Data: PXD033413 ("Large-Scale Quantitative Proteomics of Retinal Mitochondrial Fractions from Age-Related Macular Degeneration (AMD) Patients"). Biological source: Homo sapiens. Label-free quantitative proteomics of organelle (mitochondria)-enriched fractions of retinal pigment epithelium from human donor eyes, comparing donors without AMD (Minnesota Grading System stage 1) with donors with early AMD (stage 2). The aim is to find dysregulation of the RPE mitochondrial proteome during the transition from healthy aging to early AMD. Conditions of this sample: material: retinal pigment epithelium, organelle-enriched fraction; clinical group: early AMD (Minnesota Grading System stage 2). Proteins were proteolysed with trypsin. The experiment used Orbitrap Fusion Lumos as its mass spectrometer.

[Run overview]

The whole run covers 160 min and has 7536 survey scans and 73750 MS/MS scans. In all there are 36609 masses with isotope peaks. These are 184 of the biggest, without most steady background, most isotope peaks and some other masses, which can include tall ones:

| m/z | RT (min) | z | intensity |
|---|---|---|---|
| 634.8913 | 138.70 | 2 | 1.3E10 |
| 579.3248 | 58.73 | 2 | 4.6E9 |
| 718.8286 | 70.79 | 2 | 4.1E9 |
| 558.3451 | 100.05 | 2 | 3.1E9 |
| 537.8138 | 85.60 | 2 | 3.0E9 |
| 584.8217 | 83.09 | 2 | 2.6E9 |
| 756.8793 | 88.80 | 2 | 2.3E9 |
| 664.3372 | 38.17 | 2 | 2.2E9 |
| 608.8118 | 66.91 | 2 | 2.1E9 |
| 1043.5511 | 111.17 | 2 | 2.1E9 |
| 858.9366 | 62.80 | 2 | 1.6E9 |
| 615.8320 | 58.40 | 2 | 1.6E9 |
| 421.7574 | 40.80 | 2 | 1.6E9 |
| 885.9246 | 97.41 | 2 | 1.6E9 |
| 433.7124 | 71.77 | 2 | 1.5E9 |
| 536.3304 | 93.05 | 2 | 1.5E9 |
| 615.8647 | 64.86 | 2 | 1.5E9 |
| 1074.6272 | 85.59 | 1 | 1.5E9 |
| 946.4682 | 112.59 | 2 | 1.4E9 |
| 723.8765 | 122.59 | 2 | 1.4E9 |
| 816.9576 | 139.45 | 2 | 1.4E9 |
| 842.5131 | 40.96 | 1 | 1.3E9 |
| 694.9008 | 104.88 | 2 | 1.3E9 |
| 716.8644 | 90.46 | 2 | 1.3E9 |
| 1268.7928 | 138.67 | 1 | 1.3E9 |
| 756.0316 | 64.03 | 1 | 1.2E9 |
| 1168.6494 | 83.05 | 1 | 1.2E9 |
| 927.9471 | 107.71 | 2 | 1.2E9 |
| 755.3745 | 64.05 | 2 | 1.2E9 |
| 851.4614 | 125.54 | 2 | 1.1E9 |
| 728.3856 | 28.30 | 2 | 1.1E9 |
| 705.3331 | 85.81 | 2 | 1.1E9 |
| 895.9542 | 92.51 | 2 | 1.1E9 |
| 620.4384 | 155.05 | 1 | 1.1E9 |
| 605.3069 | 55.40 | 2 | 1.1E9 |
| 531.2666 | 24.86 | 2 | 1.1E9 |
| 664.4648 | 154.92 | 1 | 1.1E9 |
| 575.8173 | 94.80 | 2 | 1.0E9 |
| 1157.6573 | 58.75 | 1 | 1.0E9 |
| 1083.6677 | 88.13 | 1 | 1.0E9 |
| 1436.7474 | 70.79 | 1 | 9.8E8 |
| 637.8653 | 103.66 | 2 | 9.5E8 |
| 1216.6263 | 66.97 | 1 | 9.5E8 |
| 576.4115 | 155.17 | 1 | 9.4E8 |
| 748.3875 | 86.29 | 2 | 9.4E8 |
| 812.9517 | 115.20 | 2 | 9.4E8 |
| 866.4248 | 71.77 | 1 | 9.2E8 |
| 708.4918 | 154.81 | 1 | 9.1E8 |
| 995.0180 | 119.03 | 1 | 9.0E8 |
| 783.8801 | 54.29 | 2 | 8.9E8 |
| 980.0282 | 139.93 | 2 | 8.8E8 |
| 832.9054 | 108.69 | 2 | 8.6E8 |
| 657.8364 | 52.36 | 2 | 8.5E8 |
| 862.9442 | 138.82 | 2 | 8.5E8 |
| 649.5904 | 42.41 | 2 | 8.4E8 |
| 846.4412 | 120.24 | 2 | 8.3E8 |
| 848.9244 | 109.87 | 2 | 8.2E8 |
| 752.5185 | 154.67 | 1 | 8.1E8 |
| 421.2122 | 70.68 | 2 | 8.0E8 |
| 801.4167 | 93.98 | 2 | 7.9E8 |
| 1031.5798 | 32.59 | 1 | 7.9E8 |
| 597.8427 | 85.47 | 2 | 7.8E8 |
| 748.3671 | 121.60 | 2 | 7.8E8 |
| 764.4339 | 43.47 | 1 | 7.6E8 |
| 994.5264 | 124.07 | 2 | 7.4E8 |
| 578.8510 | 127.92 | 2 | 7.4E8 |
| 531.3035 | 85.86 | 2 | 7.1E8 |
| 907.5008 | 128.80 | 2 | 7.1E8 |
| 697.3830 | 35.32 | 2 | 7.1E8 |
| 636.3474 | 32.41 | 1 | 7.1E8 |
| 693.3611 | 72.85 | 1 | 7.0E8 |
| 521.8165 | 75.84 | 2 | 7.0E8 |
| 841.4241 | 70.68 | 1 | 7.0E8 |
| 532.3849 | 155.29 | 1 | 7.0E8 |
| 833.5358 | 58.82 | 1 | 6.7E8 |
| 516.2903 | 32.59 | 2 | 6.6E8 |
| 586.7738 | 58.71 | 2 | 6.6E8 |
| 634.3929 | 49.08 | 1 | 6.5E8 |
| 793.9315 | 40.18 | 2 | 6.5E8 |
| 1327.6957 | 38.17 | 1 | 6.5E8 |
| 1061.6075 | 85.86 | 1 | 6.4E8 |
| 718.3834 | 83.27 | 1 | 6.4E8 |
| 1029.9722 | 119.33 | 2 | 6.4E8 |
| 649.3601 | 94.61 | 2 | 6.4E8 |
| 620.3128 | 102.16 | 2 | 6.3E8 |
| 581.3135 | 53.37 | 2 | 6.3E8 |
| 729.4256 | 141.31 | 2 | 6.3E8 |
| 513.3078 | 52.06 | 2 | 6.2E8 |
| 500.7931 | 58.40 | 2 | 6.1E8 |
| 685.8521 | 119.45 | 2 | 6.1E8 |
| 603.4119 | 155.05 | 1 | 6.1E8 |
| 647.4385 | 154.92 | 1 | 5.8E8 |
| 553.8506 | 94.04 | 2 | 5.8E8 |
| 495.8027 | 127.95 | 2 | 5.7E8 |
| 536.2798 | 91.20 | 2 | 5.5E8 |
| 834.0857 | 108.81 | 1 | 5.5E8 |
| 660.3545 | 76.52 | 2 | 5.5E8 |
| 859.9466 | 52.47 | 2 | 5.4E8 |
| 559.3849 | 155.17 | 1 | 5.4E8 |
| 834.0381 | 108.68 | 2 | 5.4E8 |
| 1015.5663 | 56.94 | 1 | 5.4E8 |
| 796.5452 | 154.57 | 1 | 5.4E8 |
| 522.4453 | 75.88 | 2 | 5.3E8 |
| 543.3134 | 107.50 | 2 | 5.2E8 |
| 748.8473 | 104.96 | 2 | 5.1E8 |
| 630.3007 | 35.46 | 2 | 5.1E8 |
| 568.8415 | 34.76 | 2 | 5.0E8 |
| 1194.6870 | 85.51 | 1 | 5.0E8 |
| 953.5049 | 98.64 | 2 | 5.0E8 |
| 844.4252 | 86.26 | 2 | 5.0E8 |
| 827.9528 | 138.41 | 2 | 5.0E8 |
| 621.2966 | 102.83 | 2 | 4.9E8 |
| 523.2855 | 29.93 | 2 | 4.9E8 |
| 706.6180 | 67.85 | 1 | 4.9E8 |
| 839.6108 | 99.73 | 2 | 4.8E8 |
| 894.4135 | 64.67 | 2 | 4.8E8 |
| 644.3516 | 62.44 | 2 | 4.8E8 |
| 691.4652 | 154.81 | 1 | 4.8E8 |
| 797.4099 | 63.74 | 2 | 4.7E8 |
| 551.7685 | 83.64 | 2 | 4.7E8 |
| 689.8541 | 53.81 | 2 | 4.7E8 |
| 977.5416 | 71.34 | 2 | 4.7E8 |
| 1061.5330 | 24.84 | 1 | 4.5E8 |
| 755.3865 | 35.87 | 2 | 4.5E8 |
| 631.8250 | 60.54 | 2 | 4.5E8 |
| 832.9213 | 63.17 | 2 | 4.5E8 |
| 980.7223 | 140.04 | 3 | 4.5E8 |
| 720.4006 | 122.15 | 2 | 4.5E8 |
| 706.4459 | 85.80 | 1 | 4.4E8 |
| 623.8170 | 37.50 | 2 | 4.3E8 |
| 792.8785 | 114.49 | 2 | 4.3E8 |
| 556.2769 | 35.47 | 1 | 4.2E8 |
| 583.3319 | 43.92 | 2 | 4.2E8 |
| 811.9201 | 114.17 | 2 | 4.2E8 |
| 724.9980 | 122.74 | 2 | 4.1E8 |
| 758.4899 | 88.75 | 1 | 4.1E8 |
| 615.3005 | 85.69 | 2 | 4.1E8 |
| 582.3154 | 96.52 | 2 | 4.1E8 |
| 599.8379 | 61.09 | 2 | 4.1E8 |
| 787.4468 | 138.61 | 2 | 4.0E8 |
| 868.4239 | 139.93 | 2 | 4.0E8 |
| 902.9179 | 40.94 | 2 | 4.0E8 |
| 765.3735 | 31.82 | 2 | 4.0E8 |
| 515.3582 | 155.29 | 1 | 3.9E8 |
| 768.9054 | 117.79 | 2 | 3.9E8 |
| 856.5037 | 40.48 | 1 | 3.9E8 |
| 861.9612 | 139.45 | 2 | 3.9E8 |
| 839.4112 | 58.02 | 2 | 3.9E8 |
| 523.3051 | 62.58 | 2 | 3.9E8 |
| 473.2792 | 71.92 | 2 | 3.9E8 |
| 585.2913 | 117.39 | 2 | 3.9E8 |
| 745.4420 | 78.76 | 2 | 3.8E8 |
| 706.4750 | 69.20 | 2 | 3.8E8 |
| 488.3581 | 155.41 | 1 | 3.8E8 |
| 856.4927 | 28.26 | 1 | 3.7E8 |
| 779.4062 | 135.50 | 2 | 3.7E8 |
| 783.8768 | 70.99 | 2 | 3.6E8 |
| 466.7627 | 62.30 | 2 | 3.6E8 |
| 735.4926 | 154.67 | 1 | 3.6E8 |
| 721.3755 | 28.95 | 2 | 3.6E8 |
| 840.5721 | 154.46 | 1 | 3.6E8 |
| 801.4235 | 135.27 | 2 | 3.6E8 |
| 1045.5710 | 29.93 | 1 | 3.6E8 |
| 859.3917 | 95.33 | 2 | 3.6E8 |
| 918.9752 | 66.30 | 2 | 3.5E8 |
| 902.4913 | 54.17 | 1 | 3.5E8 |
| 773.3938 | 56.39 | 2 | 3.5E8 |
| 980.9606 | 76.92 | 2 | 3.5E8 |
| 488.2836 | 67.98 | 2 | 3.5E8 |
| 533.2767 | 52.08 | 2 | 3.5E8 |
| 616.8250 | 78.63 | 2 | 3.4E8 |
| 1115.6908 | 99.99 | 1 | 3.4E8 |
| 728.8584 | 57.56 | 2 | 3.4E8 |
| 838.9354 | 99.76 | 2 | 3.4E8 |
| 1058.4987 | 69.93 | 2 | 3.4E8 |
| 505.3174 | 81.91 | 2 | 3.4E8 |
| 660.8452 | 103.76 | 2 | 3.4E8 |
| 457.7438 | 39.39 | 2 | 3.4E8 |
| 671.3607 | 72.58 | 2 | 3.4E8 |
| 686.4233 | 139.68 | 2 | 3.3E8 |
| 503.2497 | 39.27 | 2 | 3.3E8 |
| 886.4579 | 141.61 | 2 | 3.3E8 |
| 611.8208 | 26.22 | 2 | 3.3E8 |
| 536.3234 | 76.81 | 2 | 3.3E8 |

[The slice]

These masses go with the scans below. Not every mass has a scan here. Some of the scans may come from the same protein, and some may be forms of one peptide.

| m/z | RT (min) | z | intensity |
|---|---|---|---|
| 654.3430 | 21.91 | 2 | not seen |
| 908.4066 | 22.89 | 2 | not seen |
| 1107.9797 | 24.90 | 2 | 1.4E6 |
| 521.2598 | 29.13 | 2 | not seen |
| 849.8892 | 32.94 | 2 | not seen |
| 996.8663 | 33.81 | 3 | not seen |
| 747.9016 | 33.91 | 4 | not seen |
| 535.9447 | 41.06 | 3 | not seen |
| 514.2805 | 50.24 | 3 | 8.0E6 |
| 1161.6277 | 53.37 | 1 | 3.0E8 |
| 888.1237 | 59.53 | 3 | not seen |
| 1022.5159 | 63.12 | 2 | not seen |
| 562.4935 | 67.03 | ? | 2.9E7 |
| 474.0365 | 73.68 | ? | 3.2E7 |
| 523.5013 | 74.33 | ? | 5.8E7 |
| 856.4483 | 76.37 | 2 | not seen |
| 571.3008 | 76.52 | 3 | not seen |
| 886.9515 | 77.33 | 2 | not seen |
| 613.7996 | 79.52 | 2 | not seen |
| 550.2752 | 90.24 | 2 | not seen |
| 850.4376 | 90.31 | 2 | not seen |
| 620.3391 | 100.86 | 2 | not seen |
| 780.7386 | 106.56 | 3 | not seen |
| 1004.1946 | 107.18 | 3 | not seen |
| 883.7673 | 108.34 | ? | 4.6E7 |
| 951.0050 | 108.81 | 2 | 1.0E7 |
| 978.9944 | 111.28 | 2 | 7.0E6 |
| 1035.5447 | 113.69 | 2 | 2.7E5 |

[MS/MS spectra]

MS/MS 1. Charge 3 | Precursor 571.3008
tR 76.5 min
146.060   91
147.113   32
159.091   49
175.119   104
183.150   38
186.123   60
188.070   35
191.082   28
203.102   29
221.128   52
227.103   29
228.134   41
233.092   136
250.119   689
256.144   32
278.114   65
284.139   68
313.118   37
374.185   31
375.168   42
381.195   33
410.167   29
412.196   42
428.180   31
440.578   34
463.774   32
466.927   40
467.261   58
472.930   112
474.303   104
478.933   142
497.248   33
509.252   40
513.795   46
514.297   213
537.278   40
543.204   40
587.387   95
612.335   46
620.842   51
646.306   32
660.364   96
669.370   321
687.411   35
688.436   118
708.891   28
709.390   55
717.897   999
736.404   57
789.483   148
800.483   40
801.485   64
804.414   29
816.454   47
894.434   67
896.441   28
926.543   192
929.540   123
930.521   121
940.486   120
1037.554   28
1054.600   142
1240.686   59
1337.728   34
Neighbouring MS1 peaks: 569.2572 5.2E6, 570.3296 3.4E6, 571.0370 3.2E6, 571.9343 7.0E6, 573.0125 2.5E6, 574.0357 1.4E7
Suggested sequence: NYPPWQHTTLSVLR
Estimated confidence: 99%
Protein: Leucine--tRNA ligase, cytoplasmic (LARS1, Q9P2J5)
Peak assignments:
175.119 y1
474.303 y4
587.387 y5
688.436 y6
789.483 y7
926.543 y8
463.774 y8^2
1054.600 y9
1240.686 y10
620.842 y10^2
1337.728 y11
669.370 y11^2
717.897 y12^2
478.933 y12^3
278.114 b2
375.168 b3
612.335 y10-NH3^2
660.364 y11-H2O^2
708.891 y12-H2O^2
709.390 y12-NH3^2
250.119 a2
203.102 int(TT)
256.144 int(PW-CO)
284.139 int(PW)
381.195 int(PPW)
412.196 int(PWQ)
509.252 int(PPWQ)
646.306 int(PPWQH)
159.091 Imm-W

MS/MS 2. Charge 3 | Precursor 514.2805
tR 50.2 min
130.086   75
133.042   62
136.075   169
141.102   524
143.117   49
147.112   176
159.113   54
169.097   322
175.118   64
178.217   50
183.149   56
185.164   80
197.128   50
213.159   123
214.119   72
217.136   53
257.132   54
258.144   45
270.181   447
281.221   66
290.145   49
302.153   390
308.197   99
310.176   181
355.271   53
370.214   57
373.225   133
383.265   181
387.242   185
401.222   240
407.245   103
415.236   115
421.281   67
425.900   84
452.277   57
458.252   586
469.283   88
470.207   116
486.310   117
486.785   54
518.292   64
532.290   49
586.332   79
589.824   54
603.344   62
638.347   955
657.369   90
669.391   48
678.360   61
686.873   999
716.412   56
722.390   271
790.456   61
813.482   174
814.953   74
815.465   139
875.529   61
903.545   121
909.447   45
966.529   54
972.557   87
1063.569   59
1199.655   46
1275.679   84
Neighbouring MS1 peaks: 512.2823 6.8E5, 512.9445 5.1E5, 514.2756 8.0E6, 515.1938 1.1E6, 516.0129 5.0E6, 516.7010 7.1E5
Suggested sequence: PAPPLRPSAALC(+57.02)YK
Estimated confidence: 99%
Protein: Rho guanine nucleotide exchange factor 7 (ARHGEF7, Q14155)
Peak assignments:
147.112 y1
310.176 y2
470.207 y3
909.447 y8
589.824 y10^2
1275.679 y11
638.347 y11^2
425.900 y11^3
686.873 y12^2
458.252 y12^3
722.390 y13^2
169.097 b2
130.086 y1-NH3
678.360 y12-NH3^2
141.102 a2
308.197 int(PPL)
133.042 Imm-C(cam)
136.075 Imm-Y

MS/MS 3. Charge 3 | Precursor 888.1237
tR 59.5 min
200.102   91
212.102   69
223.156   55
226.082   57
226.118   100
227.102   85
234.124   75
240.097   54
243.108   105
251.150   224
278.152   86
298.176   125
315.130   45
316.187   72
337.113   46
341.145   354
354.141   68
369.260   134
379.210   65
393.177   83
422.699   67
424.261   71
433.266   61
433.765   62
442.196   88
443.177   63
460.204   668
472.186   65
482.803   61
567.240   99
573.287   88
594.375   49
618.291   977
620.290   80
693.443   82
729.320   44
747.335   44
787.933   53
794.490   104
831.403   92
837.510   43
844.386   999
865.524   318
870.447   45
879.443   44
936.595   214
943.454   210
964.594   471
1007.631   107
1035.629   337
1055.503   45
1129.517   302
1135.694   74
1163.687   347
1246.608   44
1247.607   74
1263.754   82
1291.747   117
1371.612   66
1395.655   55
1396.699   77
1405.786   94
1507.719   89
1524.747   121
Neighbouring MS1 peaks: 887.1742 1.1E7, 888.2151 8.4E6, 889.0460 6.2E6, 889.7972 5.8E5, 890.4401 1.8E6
Suggested sequence: VLRPQVTAVAQQNQGEVPEPQDMK
Estimated confidence: 99%
Protein: Cytoplasmic dynein 1 heavy chain 1 (DYNC1H1, Q14204)
Peak assignments:
278.152 y2
393.177 y3
618.291 y5
747.335 y6
844.386 y7
422.699 y7^2
943.454 y8
1129.517 y10
1371.612 y12
369.260 b3
594.375 b5
693.443 b6
794.490 b7
865.524 b8
433.266 b8^2
964.594 b9
482.803 b9^2
1035.629 b10
1163.687 b11
1291.747 b12
1405.786 b13
729.320 y6-H2O
620.290 y11-H2O^2
424.261 b8-H2O^2
936.595 a9
1007.631 a10
1135.694 a11
1263.754 a12
200.102 int(AQ)
226.118 int(PQ)
227.102 int(PE)
243.108 int(QN)
315.130 int(QGE)
341.145 int(PQD)
472.186 int(PQDM)
567.240 int(PEPQD)
433.765 b8^2+i

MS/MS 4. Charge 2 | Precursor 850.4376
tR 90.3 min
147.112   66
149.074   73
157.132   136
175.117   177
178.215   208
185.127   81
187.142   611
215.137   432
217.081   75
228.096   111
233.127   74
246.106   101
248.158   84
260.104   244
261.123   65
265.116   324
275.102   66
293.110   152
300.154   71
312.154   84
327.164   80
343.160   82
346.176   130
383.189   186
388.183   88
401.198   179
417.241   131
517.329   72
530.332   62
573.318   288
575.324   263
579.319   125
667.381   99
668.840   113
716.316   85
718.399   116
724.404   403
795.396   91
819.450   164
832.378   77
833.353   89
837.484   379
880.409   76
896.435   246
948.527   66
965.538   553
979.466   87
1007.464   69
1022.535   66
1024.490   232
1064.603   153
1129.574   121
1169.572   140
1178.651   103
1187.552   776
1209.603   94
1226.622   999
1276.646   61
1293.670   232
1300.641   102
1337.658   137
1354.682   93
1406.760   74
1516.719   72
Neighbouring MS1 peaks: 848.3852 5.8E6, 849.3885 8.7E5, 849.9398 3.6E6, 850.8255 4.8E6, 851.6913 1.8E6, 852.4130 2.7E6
Suggested sequence: TIMQPYFTSNGLVTK
Estimated confidence: 99%
Protein: Cytoplasmic dynein 1 heavy chain 1 (DYNC1H1, Q14204)
Peak assignments:
147.112 y1
248.158 y2
517.329 y5
718.399 y7
819.450 y8
1129.574 y10
1226.622 y11
1354.682 y12
215.137 b2
346.176 b3
1209.603 y11-NH3
1337.658 y12-NH3
668.840 y12-H2O^2
187.142 a2
Apparently also in the isolation window: EYLDNVQLGHILER [z=2] - y1 175.117, b2 293.110, y3 417.241, y5 667.381, y6 724.404, y7 837.484, y8 965.538, y9 1064.603, y10 1178.651, y11 1293.670, y12 1406.760

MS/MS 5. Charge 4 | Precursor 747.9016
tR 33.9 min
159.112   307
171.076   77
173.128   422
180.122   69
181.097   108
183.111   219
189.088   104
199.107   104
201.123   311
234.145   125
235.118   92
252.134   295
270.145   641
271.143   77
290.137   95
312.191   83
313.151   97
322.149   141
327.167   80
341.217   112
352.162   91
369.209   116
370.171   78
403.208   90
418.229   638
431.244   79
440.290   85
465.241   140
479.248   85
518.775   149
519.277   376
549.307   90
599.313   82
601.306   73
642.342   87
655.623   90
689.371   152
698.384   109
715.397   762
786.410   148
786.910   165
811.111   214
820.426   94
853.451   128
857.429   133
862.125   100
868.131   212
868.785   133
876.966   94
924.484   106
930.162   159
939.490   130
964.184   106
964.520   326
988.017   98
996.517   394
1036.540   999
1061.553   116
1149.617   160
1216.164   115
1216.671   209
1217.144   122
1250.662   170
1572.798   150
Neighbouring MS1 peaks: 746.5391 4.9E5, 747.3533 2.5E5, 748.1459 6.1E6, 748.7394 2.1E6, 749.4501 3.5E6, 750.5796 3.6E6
Suggested sequence: VTSVGNPTIKPHSVPSHTLPSHPVTPSSK
Estimated confidence: 90%
Protein: Rho guanine nucleotide exchange factor 7 (ARHGEF7, Q14155)
Peak assignments:
234.145 y2
418.229 y4
519.277 y5
715.397 y7
939.490 y9
1036.540 y10
518.775 y10^2
1149.617 y11
1250.662 y12
786.410 y15^2
996.517 y19^2
1216.164 y23^2
811.111 y23^3
868.131 y25^3
930.162 y27^3
201.123 b2
183.111 b2-H2O
270.145 b3-H2O
369.209 b4-H2O
173.128 a2
171.076 int(TS-H2O)
181.097 int(PT-H2O)
189.088 int(TS)
199.107 int(PT)
235.118 int(PH)
312.191 int(PTI)
313.151 int(NPT)
322.149 int(PHS)
370.171 int(GNPT)
440.290 int(PTIK)
786.910 y15^2+i
1216.671 y23^2+i

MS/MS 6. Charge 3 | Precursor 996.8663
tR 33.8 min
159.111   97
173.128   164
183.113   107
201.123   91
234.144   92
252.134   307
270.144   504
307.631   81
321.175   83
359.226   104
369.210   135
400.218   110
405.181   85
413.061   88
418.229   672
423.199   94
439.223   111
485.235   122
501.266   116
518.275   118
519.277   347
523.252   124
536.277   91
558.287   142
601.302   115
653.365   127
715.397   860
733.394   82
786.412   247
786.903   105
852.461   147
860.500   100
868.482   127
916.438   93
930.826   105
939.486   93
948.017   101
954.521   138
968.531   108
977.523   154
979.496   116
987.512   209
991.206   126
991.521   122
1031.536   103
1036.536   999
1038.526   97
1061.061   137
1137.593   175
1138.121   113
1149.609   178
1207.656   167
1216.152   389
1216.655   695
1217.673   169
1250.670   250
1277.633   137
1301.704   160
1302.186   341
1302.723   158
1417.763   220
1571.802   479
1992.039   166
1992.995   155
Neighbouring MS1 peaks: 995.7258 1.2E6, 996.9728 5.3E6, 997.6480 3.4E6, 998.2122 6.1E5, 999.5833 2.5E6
The same neutral mass as scan 5, in a different charge state and at about the same time. Recurring here: scan 5's y5, y7, y9, y10, y11, y12, y15^2 and y23^2.
Suggested sequence: VTSVGNPTIKPHSVPSHTLPSHPVTPSSK
Estimated confidence: 99%
Protein: Rho guanine nucleotide exchange factor 7 (ARHGEF7, Q14155)
Peak assignments:
234.144 y2
321.175 y3
418.229 y4
519.277 y5
715.397 y7
852.461 y8
939.486 y9
1036.536 y10
1149.609 y11
1250.670 y12
1571.802 y15
786.412 y15^2
1992.039 y19
1216.152 y23^2
1301.704 y25^2
201.123 b2
558.287 b6
1417.763 b14
1137.593 b22^2
400.218 y4-H2O
501.266 y5-H2O
987.512 y19-H2O^2
1207.656 y23-NH3^2
183.113 b2-H2O
270.144 b3-H2O
369.210 b4-H2O
968.531 b19-NH3^2
173.128 a2
991.206 precursor-NH3^3
423.199 int(PSHT)
518.275 int(PHSVP)
1216.655 y23^2+i

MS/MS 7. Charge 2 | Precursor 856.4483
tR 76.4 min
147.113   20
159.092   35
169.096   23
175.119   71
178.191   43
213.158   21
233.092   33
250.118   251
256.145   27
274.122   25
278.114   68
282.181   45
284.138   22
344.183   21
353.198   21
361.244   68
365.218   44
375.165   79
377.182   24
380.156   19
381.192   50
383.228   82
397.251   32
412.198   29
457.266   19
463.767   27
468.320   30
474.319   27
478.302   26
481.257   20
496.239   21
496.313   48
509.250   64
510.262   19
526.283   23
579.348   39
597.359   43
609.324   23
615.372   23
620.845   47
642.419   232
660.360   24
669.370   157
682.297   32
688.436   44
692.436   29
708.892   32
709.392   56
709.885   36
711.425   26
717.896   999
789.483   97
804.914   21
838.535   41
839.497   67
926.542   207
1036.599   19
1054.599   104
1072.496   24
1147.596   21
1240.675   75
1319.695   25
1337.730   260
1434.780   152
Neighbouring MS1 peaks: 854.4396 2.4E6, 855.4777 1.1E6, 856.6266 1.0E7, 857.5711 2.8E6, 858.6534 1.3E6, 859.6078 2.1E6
The same neutral mass as scan 1, at another charge and at about the same time. Recurring here: that scan's y7, y8, y9, y10, y10^2, y11, y11^2 and y12^2.
Suggested sequence: NYPPWQHTTLSVLR
Estimated confidence: 99%
Protein: Leucine--tRNA ligase, cytoplasmic (LARS1, Q9P2J5)
Peak assignments:
175.119 y1
688.436 y6
789.483 y7
926.542 y8
1054.599 y9
1240.675 y10
620.845 y10^2
1337.730 y11
669.370 y11^2
1434.780 y12
717.896 y12^2
278.114 b2
375.165 b3
660.360 y11-H2O^2
708.892 y12-H2O^2
250.118 a2
213.158 int(VL)
256.145 int(PW-CO)
284.138 int(PW)
381.192 int(PPW)
412.198 int(PWQ)
509.250 int(PPWQ)
159.092 Imm-W
709.392 y12-H2O^2+i

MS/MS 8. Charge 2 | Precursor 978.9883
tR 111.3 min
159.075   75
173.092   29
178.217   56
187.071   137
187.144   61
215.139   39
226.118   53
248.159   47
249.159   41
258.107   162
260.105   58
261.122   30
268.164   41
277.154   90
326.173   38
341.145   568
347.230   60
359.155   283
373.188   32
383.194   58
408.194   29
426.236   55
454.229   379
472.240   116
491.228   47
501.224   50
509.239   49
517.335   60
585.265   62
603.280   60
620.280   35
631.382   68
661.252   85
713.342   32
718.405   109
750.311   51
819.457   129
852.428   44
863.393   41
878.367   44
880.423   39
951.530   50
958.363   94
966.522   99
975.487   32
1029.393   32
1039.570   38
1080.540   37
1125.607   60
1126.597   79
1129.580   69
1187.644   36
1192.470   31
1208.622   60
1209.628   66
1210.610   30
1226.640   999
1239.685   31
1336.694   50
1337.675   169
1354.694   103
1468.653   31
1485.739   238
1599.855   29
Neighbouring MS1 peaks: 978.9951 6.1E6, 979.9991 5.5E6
Against scan 4, this peptide measures about 257.10 Da heavier. The peaks in common include scan 4's y2, y5, y7, y8, y10, y11 and y12. Shifted by that mass: that scan's b2 to 472.240 (b5 here), b3 to 603.280 (b6 here).
Suggested sequence: DAATIMQPYFTSNGLVTK
Estimated confidence: 99%
Protein: Cytoplasmic dynein 1 heavy chain 1 (DYNC1H1, Q14204)
Peak assignments:
248.159 y2
347.230 y3
517.335 y5
631.382 y6
718.405 y7
819.457 y8
966.522 y9
1129.580 y10
1226.640 y11
1354.694 y12
1485.739 y13
187.071 b2
258.107 b3
359.155 b4
472.240 b5
603.280 b6
1208.622 y11-H2O
1209.628 y11-NH3
1336.694 y12-H2O
1337.675 y12-NH3
341.145 b4-H2O
454.229 b5-H2O
585.265 b6-H2O
159.075 a2
173.092 int(AT)
187.144 int(TI-CO)
215.139 int(TI)
226.118 int(QP)
260.105 int(MQ)
261.122 int(PY)
373.188 int(IMQ)
509.239 int(PYFT)

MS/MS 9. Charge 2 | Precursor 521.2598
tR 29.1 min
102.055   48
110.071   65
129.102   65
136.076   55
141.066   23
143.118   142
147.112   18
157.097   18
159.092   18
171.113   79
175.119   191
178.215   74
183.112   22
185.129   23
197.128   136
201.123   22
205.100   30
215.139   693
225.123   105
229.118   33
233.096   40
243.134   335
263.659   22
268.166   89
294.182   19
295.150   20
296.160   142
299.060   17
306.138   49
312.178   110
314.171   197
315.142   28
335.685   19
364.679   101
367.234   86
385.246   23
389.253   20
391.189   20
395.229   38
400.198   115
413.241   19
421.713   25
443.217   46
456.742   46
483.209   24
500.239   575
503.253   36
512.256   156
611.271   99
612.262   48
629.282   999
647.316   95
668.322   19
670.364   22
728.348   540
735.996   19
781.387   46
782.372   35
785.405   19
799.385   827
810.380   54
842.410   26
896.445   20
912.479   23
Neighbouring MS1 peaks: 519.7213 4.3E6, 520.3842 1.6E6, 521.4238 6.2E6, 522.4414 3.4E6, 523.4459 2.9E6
Suggested sequence: ELAVEGMHR
Estimated confidence: 99%
Protein: Leucine--tRNA ligase, cytoplasmic (LARS1, Q9P2J5)
Peak assignments:
175.119 y1
312.178 y2
443.217 y3
500.239 y4
629.282 y5
315.142 y5^2
728.348 y6
364.679 y6^2
799.385 y7
400.198 y7^2
912.479 y8
456.742 y8^2
243.134 b2
314.171 b3
413.241 b4
295.150 y2-NH3
483.209 y4-NH3
611.271 y5-H2O
612.262 y5-NH3
306.138 y5-H2O^2
391.189 y7-H2O^2
225.123 b2-H2O
296.160 b3-H2O
395.229 b4-H2O
102.055 a1
215.139 a2
385.246 a4
512.256 precursor-H2O^2
143.118 int(AV-CO)
171.113 int(AV)
185.129 int(LA)
201.123 int(VE-CO)
229.118 int(VE)
110.071 Imm-H

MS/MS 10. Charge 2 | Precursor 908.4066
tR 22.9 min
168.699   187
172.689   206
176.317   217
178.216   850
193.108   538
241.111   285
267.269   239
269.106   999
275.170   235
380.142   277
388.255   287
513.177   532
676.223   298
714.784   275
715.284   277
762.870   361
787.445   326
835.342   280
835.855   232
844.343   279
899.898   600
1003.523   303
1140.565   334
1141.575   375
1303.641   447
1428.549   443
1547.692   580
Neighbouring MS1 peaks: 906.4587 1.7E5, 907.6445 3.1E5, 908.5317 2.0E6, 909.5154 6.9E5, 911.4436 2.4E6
Suggested sequence: HMEDYHTDRQDIQK
Estimated confidence: 99%
Protein: Rho guanine nucleotide exchange factor 7 (ARHGEF7, Q14155)
Peak assignments:
275.170 y2
388.255 y3
787.445 y6
1003.523 y8
1140.565 y9
1303.641 y10
1547.692 y12
269.106 b2
513.177 b4
1428.549 b11
714.784 b11^2
835.342 b13^2
380.142 b3-H2O
241.111 a2
899.898 precursor-NH3^2
715.284 b11^2+i
1141.575 y9+i

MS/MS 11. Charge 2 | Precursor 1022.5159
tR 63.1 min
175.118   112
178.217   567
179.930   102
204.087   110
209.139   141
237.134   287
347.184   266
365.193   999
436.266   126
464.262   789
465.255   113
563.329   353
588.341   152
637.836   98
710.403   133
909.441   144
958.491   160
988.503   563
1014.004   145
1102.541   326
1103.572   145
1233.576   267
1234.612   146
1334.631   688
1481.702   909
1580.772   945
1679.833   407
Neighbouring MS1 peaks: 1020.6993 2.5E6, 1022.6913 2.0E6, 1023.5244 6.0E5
Suggested sequence: NLHVVFTMNPSSEGLKDR
Estimated confidence: 99%
Protein: Cytoplasmic dynein 1 heavy chain 1 (DYNC1H1, Q14204)
Peak assignments:
175.118 y1
588.341 y5
988.503 y9
1102.541 y10
1233.576 y11
1334.631 y12
1481.702 y13
1580.772 y14
1679.833 y15
365.193 b3
464.262 b4
563.329 b5
710.403 b6
347.184 b3-H2O
436.266 a4
1014.004 precursor-NH3^2
209.139 int(HV-CO)
237.134 int(HV)

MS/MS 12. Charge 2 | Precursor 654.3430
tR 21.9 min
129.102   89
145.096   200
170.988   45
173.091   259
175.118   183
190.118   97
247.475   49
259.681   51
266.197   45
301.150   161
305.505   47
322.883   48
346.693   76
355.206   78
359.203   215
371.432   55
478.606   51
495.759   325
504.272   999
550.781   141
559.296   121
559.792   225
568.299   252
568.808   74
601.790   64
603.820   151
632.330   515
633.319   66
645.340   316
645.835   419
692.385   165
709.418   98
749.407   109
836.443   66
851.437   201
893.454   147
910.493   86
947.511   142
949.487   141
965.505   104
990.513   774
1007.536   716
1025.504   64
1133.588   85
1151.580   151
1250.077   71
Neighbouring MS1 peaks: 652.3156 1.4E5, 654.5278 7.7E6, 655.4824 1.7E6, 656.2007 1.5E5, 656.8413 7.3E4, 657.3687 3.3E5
Suggested sequence: TAQPGSGPPRPSR
Estimated confidence: 99%
Protein: Monocarboxylate transporter 4 (SLC16A3, O15427)
Peak assignments:
175.118 y1
359.203 y3
709.418 y6
355.206 y6^2
910.493 y9
1007.536 y10
504.272 y10^2
568.299 y11^2
603.820 y12^2
173.091 b2
301.150 b3
949.487 b10
692.385 y6-NH3
346.693 y6-NH3^2
749.407 y7-NH3
836.443 y8-NH3
893.454 y9-NH3
990.513 y10-NH3
495.759 y10-NH3^2
559.296 y11-H2O^2
559.792 y11-NH3^2
145.096 a2
645.340 precursor-H2O^2
645.835 precursor-NH3^2

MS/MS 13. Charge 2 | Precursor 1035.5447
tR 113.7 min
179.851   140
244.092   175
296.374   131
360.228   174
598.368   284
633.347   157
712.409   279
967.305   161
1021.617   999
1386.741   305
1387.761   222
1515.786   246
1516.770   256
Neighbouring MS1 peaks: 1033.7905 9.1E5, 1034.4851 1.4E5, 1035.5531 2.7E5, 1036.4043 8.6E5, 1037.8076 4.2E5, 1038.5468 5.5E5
Suggested sequence: LVQDVESYDPVLNPVLNR
Estimated confidence: 90%
Protein: Cytoplasmic dynein 1 heavy chain 1 (DYNC1H1, Q14204)
Peak assignments:
598.368 y5
712.409 y6
1021.617 y9
1386.741 y12
1515.786 y13
244.092 int(QD)

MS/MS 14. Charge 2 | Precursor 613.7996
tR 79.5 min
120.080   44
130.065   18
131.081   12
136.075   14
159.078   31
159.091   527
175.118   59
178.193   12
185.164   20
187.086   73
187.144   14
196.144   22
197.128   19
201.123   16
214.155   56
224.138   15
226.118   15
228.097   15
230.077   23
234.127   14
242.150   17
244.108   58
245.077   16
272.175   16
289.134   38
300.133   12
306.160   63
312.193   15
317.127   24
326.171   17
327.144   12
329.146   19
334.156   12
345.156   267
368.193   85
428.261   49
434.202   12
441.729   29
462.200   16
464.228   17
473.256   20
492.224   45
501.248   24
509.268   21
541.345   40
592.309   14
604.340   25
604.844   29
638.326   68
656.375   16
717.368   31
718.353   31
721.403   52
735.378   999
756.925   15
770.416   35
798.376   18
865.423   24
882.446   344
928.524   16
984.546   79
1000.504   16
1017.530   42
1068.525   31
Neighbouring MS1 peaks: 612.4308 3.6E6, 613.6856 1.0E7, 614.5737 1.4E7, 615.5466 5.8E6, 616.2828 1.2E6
Suggested sequence: TGWFPSNYVR
Estimated confidence: 99%
Protein: Rho guanine nucleotide exchange factor 7 (ARHGEF7, Q14155) (or a close relative)
Peak assignments:
175.118 y1
638.326 y5
735.378 y6
368.193 y6^2
882.446 y7
441.729 y7^2
1068.525 y8
159.078 b2
345.156 b3
492.224 b4
717.368 y6-H2O
718.353 y6-NH3
865.423 y7-NH3
327.144 b3-H2O
131.081 a2
464.228 a4
244.108 int(GW)
306.160 int(WF-CO)
334.156 int(WF)
462.200 int(PSNY)
120.080 Imm-F
136.075 Imm-Y
159.091 Imm-W

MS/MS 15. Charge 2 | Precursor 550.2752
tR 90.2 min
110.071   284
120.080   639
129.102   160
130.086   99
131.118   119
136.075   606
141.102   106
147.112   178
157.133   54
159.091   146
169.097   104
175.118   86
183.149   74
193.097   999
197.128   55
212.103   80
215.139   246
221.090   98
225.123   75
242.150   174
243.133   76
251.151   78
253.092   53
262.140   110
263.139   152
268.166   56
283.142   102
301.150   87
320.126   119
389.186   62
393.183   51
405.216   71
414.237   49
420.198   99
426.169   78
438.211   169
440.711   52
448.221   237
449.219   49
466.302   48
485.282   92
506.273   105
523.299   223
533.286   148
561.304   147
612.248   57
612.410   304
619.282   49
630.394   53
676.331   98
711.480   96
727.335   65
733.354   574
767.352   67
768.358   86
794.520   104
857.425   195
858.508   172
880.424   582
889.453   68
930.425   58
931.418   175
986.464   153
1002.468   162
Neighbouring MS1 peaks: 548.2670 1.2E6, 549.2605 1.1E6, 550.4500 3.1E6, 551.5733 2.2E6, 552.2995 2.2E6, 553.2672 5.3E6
Suggested sequence: LEDYFWVK
Estimated confidence: 90%
Protein: CMP-N-acetylneuraminate-beta-galactosamide-alpha-2,3-sialyltransferase 4 (ST3GAL4, Q11206)
Peak assignments:
147.112 y1
857.425 y6
986.464 y7
243.133 b2
129.102 y1-H2O
130.086 y1-NH3
225.123 b2-H2O
215.139 a2
426.169 int(DYF)
612.248 int(DYFW)
120.080 Imm-F
136.075 Imm-Y
159.091 Imm-W

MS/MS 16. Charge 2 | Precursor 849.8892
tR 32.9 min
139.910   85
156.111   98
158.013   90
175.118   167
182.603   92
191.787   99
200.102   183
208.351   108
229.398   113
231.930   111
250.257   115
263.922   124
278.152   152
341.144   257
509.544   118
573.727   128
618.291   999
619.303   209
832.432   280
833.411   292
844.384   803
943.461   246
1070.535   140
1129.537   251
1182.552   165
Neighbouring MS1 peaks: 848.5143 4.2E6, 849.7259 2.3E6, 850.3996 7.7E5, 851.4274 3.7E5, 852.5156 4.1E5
Against scan 3, this peptide measures about 963.59 Da lighter. Recurring here: that scan's y2, y5, y7, y8 and y10. Shifted by that mass: that scan's b11 to 200.102 (b2 here).
Suggested sequence: AQQNQGEVPEPQDMK
Estimated confidence: 90%
Protein: Cytoplasmic dynein 1 heavy chain 1 (DYNC1H1, Q14204)
Peak assignments:
278.152 y2
618.291 y5
844.384 y7
943.461 y8
1129.537 y10
200.102 b2
341.144 int(PQD)

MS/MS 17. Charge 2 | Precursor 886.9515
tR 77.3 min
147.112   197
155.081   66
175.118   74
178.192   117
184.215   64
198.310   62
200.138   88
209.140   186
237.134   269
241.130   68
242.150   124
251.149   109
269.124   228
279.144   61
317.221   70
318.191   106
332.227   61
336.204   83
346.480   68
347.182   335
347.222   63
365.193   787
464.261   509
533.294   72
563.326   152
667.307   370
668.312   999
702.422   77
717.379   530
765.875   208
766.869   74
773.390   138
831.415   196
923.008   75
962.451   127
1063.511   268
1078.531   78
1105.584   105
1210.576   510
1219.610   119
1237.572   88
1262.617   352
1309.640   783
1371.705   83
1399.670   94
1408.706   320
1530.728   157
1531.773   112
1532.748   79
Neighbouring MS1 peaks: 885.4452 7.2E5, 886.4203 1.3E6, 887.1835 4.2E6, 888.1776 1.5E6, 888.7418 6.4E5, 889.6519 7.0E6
Against scan 11, this peptide measures about 271.13 Da lighter. The peaks in common include that scan's b3, b4 and b5. Moved by the same mass: that scan's y5 to 317.221 (y3 here), y9 to 717.379 (y7 here), y10 to 831.415 (y8 here), y11 to 962.451 (y9 here), y12 to 1063.511 (y10 here).
Suggested sequence: NLHVVFTMNPSSEGLK
Estimated confidence: 99%
Protein: Cytoplasmic dynein 1 heavy chain 1 (DYNC1H1, Q14204)
Peak assignments:
147.112 y1
317.221 y3
533.294 y5
717.379 y7
831.415 y8
962.451 y9
1063.511 y10
1210.576 y11
1309.640 y12
1408.706 y13
773.390 y14^2
365.193 b3
464.261 b4
563.326 b5
347.182 b3-H2O
200.138 a2
209.140 int(HV-CO)
237.134 int(HV)
251.149 int(LH)
336.204 int(HVV)

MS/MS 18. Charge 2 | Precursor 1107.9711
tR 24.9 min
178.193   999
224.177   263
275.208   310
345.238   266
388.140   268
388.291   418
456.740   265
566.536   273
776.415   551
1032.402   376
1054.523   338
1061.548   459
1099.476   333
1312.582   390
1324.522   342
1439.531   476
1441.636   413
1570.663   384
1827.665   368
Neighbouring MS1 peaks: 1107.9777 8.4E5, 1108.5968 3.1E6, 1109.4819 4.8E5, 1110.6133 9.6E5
Suggested sequence: KEEEEEEEEYDEGSN(+0.98)LKK
Estimated confidence: 99%
Protein: Malectin (MLEC, Q14165)
Peak assignments:
275.208 y2
388.291 y3
776.415 y7
1312.582 y11
1441.636 y12
1570.663 y13
1032.402 b8
1324.522 b10
1439.531 b11
1827.665 b15
1099.476 precursor-NH3^2

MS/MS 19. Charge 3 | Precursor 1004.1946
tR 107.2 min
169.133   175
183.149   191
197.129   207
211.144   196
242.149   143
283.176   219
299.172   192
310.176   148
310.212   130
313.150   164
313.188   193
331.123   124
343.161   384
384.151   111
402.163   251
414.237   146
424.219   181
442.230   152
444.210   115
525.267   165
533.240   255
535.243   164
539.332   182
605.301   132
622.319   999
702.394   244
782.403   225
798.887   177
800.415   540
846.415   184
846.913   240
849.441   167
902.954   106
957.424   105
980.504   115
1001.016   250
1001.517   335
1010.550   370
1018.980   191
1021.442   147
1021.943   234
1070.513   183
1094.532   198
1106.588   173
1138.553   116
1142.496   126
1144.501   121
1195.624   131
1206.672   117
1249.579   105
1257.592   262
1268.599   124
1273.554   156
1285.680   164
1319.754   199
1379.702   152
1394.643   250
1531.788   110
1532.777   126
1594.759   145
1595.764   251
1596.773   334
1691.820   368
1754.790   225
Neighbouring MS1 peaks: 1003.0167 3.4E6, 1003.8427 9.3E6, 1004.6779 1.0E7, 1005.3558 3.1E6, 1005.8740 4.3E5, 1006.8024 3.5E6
Suggested sequence: AGVDVTKEPIPVLPTVHYNMGGIPTNYK
Estimated confidence: 99%
Protein: Succinate dehydrogenase [ubiquinone] flavoprotein subunit, mitochondrial (SDHA, P31040)
Peak assignments:
310.176 y2
424.219 y3
525.267 y4
622.319 y5
849.441 y8
1094.532 y10
1257.592 y11
1394.643 y12
1594.759 y14
1691.820 y15
846.415 y15^2
902.954 y16^2
1001.016 y18^2
343.161 b4
442.230 b5
800.415 b8
1010.550 b10
1206.672 b12
1319.754 b13
782.403 b8-H2O
1285.680 b25-NH3^2
414.237 a5
169.133 int(PV-CO)
183.149 int(PI-CO)
197.129 int(PV)
211.144 int(PI)
310.212 int(IPV)
313.150 int(PTN)
846.913 y15^2+i
1001.517 y18^2+i
1595.764 y14+i
1596.773 y14+2i

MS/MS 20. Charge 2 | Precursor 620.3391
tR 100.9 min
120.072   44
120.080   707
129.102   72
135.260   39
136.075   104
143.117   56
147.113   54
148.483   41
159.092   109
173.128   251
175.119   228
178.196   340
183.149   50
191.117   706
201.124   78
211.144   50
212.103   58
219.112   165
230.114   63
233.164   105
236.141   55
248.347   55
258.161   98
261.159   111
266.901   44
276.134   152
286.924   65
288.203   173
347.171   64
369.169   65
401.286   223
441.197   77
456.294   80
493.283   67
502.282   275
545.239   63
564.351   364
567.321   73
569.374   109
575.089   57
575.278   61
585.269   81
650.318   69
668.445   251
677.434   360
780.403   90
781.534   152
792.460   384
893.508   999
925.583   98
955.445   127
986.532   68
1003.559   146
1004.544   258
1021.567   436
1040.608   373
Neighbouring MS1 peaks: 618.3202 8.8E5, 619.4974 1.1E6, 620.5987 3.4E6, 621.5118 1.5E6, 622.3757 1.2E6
Suggested sequence: AFQTDLYLLR
Estimated confidence: 99%
Protein: BBSome complex member BBS1 (BBS1, Q8NFJ9)
Peak assignments:
175.119 y1
288.203 y2
401.286 y3
564.351 y4
677.434 y5
792.460 y6
893.508 y7
1021.567 y8
219.112 b2
347.171 b3
1003.559 y8-H2O
1004.544 y8-NH3
502.282 y8-H2O^2
545.239 b5-H2O
191.117 a2
212.103 int(QT-H2O)
230.114 int(QT)
276.134 int(FQ)
120.080 Imm-F
136.075 Imm-Y
Apparently also in the isolation window: SIDGSIVLPLAR [z=2] - b2 201.124, y4 456.294, y5 569.374, y6 668.445, y9 925.583, y10 1040.608

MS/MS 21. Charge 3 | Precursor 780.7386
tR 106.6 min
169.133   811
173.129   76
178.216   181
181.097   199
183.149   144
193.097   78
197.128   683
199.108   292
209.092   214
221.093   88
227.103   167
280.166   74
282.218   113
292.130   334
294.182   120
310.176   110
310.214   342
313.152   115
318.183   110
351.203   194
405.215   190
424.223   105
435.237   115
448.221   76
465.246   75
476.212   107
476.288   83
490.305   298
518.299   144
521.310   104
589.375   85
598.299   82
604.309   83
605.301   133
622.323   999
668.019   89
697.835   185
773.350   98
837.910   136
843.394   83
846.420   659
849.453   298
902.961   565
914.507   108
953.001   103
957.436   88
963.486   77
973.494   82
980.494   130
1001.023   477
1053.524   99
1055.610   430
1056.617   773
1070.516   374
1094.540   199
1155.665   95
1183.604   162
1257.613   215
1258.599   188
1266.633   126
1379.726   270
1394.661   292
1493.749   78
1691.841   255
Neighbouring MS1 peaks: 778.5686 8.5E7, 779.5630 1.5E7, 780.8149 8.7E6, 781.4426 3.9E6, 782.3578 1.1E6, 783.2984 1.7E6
Compared with scan 19, the neutral mass is about 670.37 Da lighter. Shared peaks include that scan's y8, y10, y11, y12, y15, y15^2, y16^2 and y18^2.
Suggested sequence: EPIPVLPTVHYNMGGIPTNYK
Estimated confidence: 99%
Protein: Succinate dehydrogenase [ubiquinone] flavoprotein subunit, mitochondrial (SDHA, P31040)
Peak assignments:
310.176 y2
424.223 y3
622.323 y5
849.453 y8
980.494 y9
1094.540 y10
1257.613 y11
1394.661 y12
697.835 y12^2
1691.841 y15
846.420 y15^2
902.961 y16^2
1001.023 y18^2
227.103 b2
604.309 y5-H2O
605.301 y5-NH3
837.910 y15-NH3^2
209.092 b2-H2O
518.299 b5-H2O
199.108 a2
169.133 int(PV-CO)
197.128 int(PV)
310.214 int(IPV)
313.152 int(PTN)
435.237 int(PTVH)
598.299 int(PTVHY)

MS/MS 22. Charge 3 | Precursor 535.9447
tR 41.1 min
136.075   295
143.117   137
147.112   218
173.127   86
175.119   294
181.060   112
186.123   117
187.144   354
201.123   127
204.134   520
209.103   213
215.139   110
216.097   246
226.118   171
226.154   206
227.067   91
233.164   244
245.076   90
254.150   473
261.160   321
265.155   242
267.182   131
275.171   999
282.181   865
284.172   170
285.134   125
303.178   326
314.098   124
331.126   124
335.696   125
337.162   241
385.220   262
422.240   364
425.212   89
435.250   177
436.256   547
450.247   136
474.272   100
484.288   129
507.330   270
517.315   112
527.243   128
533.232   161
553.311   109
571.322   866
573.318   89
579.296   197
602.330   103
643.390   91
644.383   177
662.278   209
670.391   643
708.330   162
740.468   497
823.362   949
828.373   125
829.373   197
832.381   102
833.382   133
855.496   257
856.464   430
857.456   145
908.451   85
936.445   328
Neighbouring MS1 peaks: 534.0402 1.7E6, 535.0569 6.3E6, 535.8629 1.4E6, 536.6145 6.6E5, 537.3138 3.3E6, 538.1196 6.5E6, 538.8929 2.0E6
Suggested sequence: AHQLEEDIVSVTHK
Estimated confidence: 99%
Protein: Tax1-binding protein 1 (TAX1BP1, Q86VP1)
Peak assignments:
147.112 y1
284.172 y2
385.220 y3
484.288 y4
571.322 y5
670.391 y6
335.696 y6^2
209.103 b2
337.162 b3
450.247 b4
579.296 b5
708.330 b6
823.362 b7
936.445 b8
553.311 y5-H2O
908.451 a8
425.212 int(SVTH)

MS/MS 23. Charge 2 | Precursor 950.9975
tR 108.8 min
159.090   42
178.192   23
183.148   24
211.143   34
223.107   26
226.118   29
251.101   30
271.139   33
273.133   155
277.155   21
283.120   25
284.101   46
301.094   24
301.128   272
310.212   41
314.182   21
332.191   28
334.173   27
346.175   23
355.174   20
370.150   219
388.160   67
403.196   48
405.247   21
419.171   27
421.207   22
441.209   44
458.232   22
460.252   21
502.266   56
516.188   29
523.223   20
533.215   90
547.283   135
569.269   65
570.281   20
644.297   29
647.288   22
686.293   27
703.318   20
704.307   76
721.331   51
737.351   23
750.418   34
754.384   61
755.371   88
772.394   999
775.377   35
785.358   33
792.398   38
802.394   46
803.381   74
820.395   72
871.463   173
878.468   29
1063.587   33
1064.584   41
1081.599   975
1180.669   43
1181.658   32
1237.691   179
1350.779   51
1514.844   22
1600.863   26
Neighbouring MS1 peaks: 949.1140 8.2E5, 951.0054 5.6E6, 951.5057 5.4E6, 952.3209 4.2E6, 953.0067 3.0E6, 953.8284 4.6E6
Suggested sequence: NWSYLGVPIVPQSQQGK
Estimated confidence: 99%
Protein: Syntaxin-binding protein 3 (STXBP3, O00186)
Peak assignments:
332.191 y3
460.252 y4
547.283 y5
772.394 y7
871.463 y8
1081.599 y10
1180.669 y11
1237.691 y12
1350.779 y13
1600.863 y15
301.128 b2
388.160 b3
721.331 b6
820.395 b7
314.182 y3-H2O
754.384 y7-H2O
755.371 y7-NH3
1063.587 y10-H2O
1064.584 y10-NH3
283.120 b2-H2O
284.101 b2-NH3
370.150 b3-H2O
533.215 b4-H2O
647.288 b5-NH3
703.318 b6-H2O
704.307 b6-NH3
802.394 b7-H2O
803.381 b7-NH3
273.133 a2
792.398 a7
183.148 int(PI-CO)
211.143 int(PI)
223.107 int(SY-CO)
226.118 int(PQ)
251.101 int(SY)
277.155 int(YL)
310.212 int(VPI)
421.207 int(SYLG)
441.209 int(PQSQ)
569.269 int(PQSQQ)
159.090 Imm-W

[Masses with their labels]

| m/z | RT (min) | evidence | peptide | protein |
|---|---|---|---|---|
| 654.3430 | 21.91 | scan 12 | TAQPGSGPPRPSR | SLC16A3 |
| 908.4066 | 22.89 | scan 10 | HMEDYHTDRQDIQK | ARHGEF7 |
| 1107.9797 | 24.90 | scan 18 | KEEEEEEEEYDEGSN(+0.98)LKK | MLEC |
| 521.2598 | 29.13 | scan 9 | ELAVEGMHR | LARS1 |
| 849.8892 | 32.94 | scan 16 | AQQNQGEVPEPQDMK | DYNC1H1 |
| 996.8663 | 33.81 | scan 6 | VTSVGNPTIKPHSVPSHTLPSHPVTPSSK | ARHGEF7 |
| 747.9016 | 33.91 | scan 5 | VTSVGNPTIKPHSVPSHTLPSHPVTPSSK | ARHGEF7 |
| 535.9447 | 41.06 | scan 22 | AHQLEEDIVSVTHK | TAX1BP1 |
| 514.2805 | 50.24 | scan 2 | PAPPLRPSAALC(+57.02)YK | ARHGEF7 |
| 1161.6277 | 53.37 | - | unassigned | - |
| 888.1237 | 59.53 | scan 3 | VLRPQVTAVAQQNQGEVPEPQDMK | DYNC1H1 |
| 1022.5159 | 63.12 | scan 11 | NLHVVFTMNPSSEGLKDR | DYNC1H1 |
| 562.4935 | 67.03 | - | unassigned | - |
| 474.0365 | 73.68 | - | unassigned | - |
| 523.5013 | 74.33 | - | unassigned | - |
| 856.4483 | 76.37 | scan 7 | NYPPWQHTTLSVLR | LARS1 |
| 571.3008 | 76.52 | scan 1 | NYPPWQHTTLSVLR | LARS1 |
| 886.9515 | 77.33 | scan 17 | NLHVVFTMNPSSEGLK | DYNC1H1 |
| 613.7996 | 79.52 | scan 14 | TGWFPSNYVR | ARHGEF7 (or a close relative) |
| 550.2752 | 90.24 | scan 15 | LEDYFWVK | ST3GAL4 |
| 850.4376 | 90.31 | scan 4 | TIMQPYFTSNGLVTK | DYNC1H1 |
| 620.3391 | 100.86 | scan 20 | AFQTDLYLLR | BBS1 |
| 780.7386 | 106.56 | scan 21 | EPIPVLPTVHYNMGGIPTNYK | SDHA |
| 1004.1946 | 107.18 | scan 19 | AGVDVTKEPIPVLPTVHYNMGGIPTNYK | SDHA |
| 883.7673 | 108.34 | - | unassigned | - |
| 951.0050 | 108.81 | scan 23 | NWSYLGVPIVPQSQQGK | STXBP3 |
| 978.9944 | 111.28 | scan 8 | DAATIMQPYFTSNGLVTK | DYNC1H1 |
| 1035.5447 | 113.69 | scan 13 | LVQDVESYDPVLNPVLNR | DYNC1H1 |

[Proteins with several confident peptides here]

- Scans 1, 7 and 9: 2 peptides of Leucine--tRNA ligase, cytoplasmic (LARS1, Q9P2J5). These scans cover residues 837-845 and 943-956 of its 1176 residues.
- Scans 2, 5, 6, 10 and 14: 4 peptides of Rho guanine nucleotide exchange factor 7 (ARHGEF7, Q14155). These scans cover residues 230-239, 423-436, 579-607 and 657-670 of its 803 residues. 1 of the peptides could also come from a close relative.
- Scans 3, 4, 8, 11, 13, 16 and 17: 7 peptides of Cytoplasmic dynein 1 heavy chain 1 (DYNC1H1, Q14204). These scans cover residues 483-506, 2418-2435, 3061-3078 and 3634-3651 of its 4646 residues.
- Scans 19 and 21: 2 peptides of Succinate dehydrogenase [ubiquinone] flavoprotein subunit, mitochondrial (SDHA, P31040). These scans cover residues 391-418 of its 664 residues.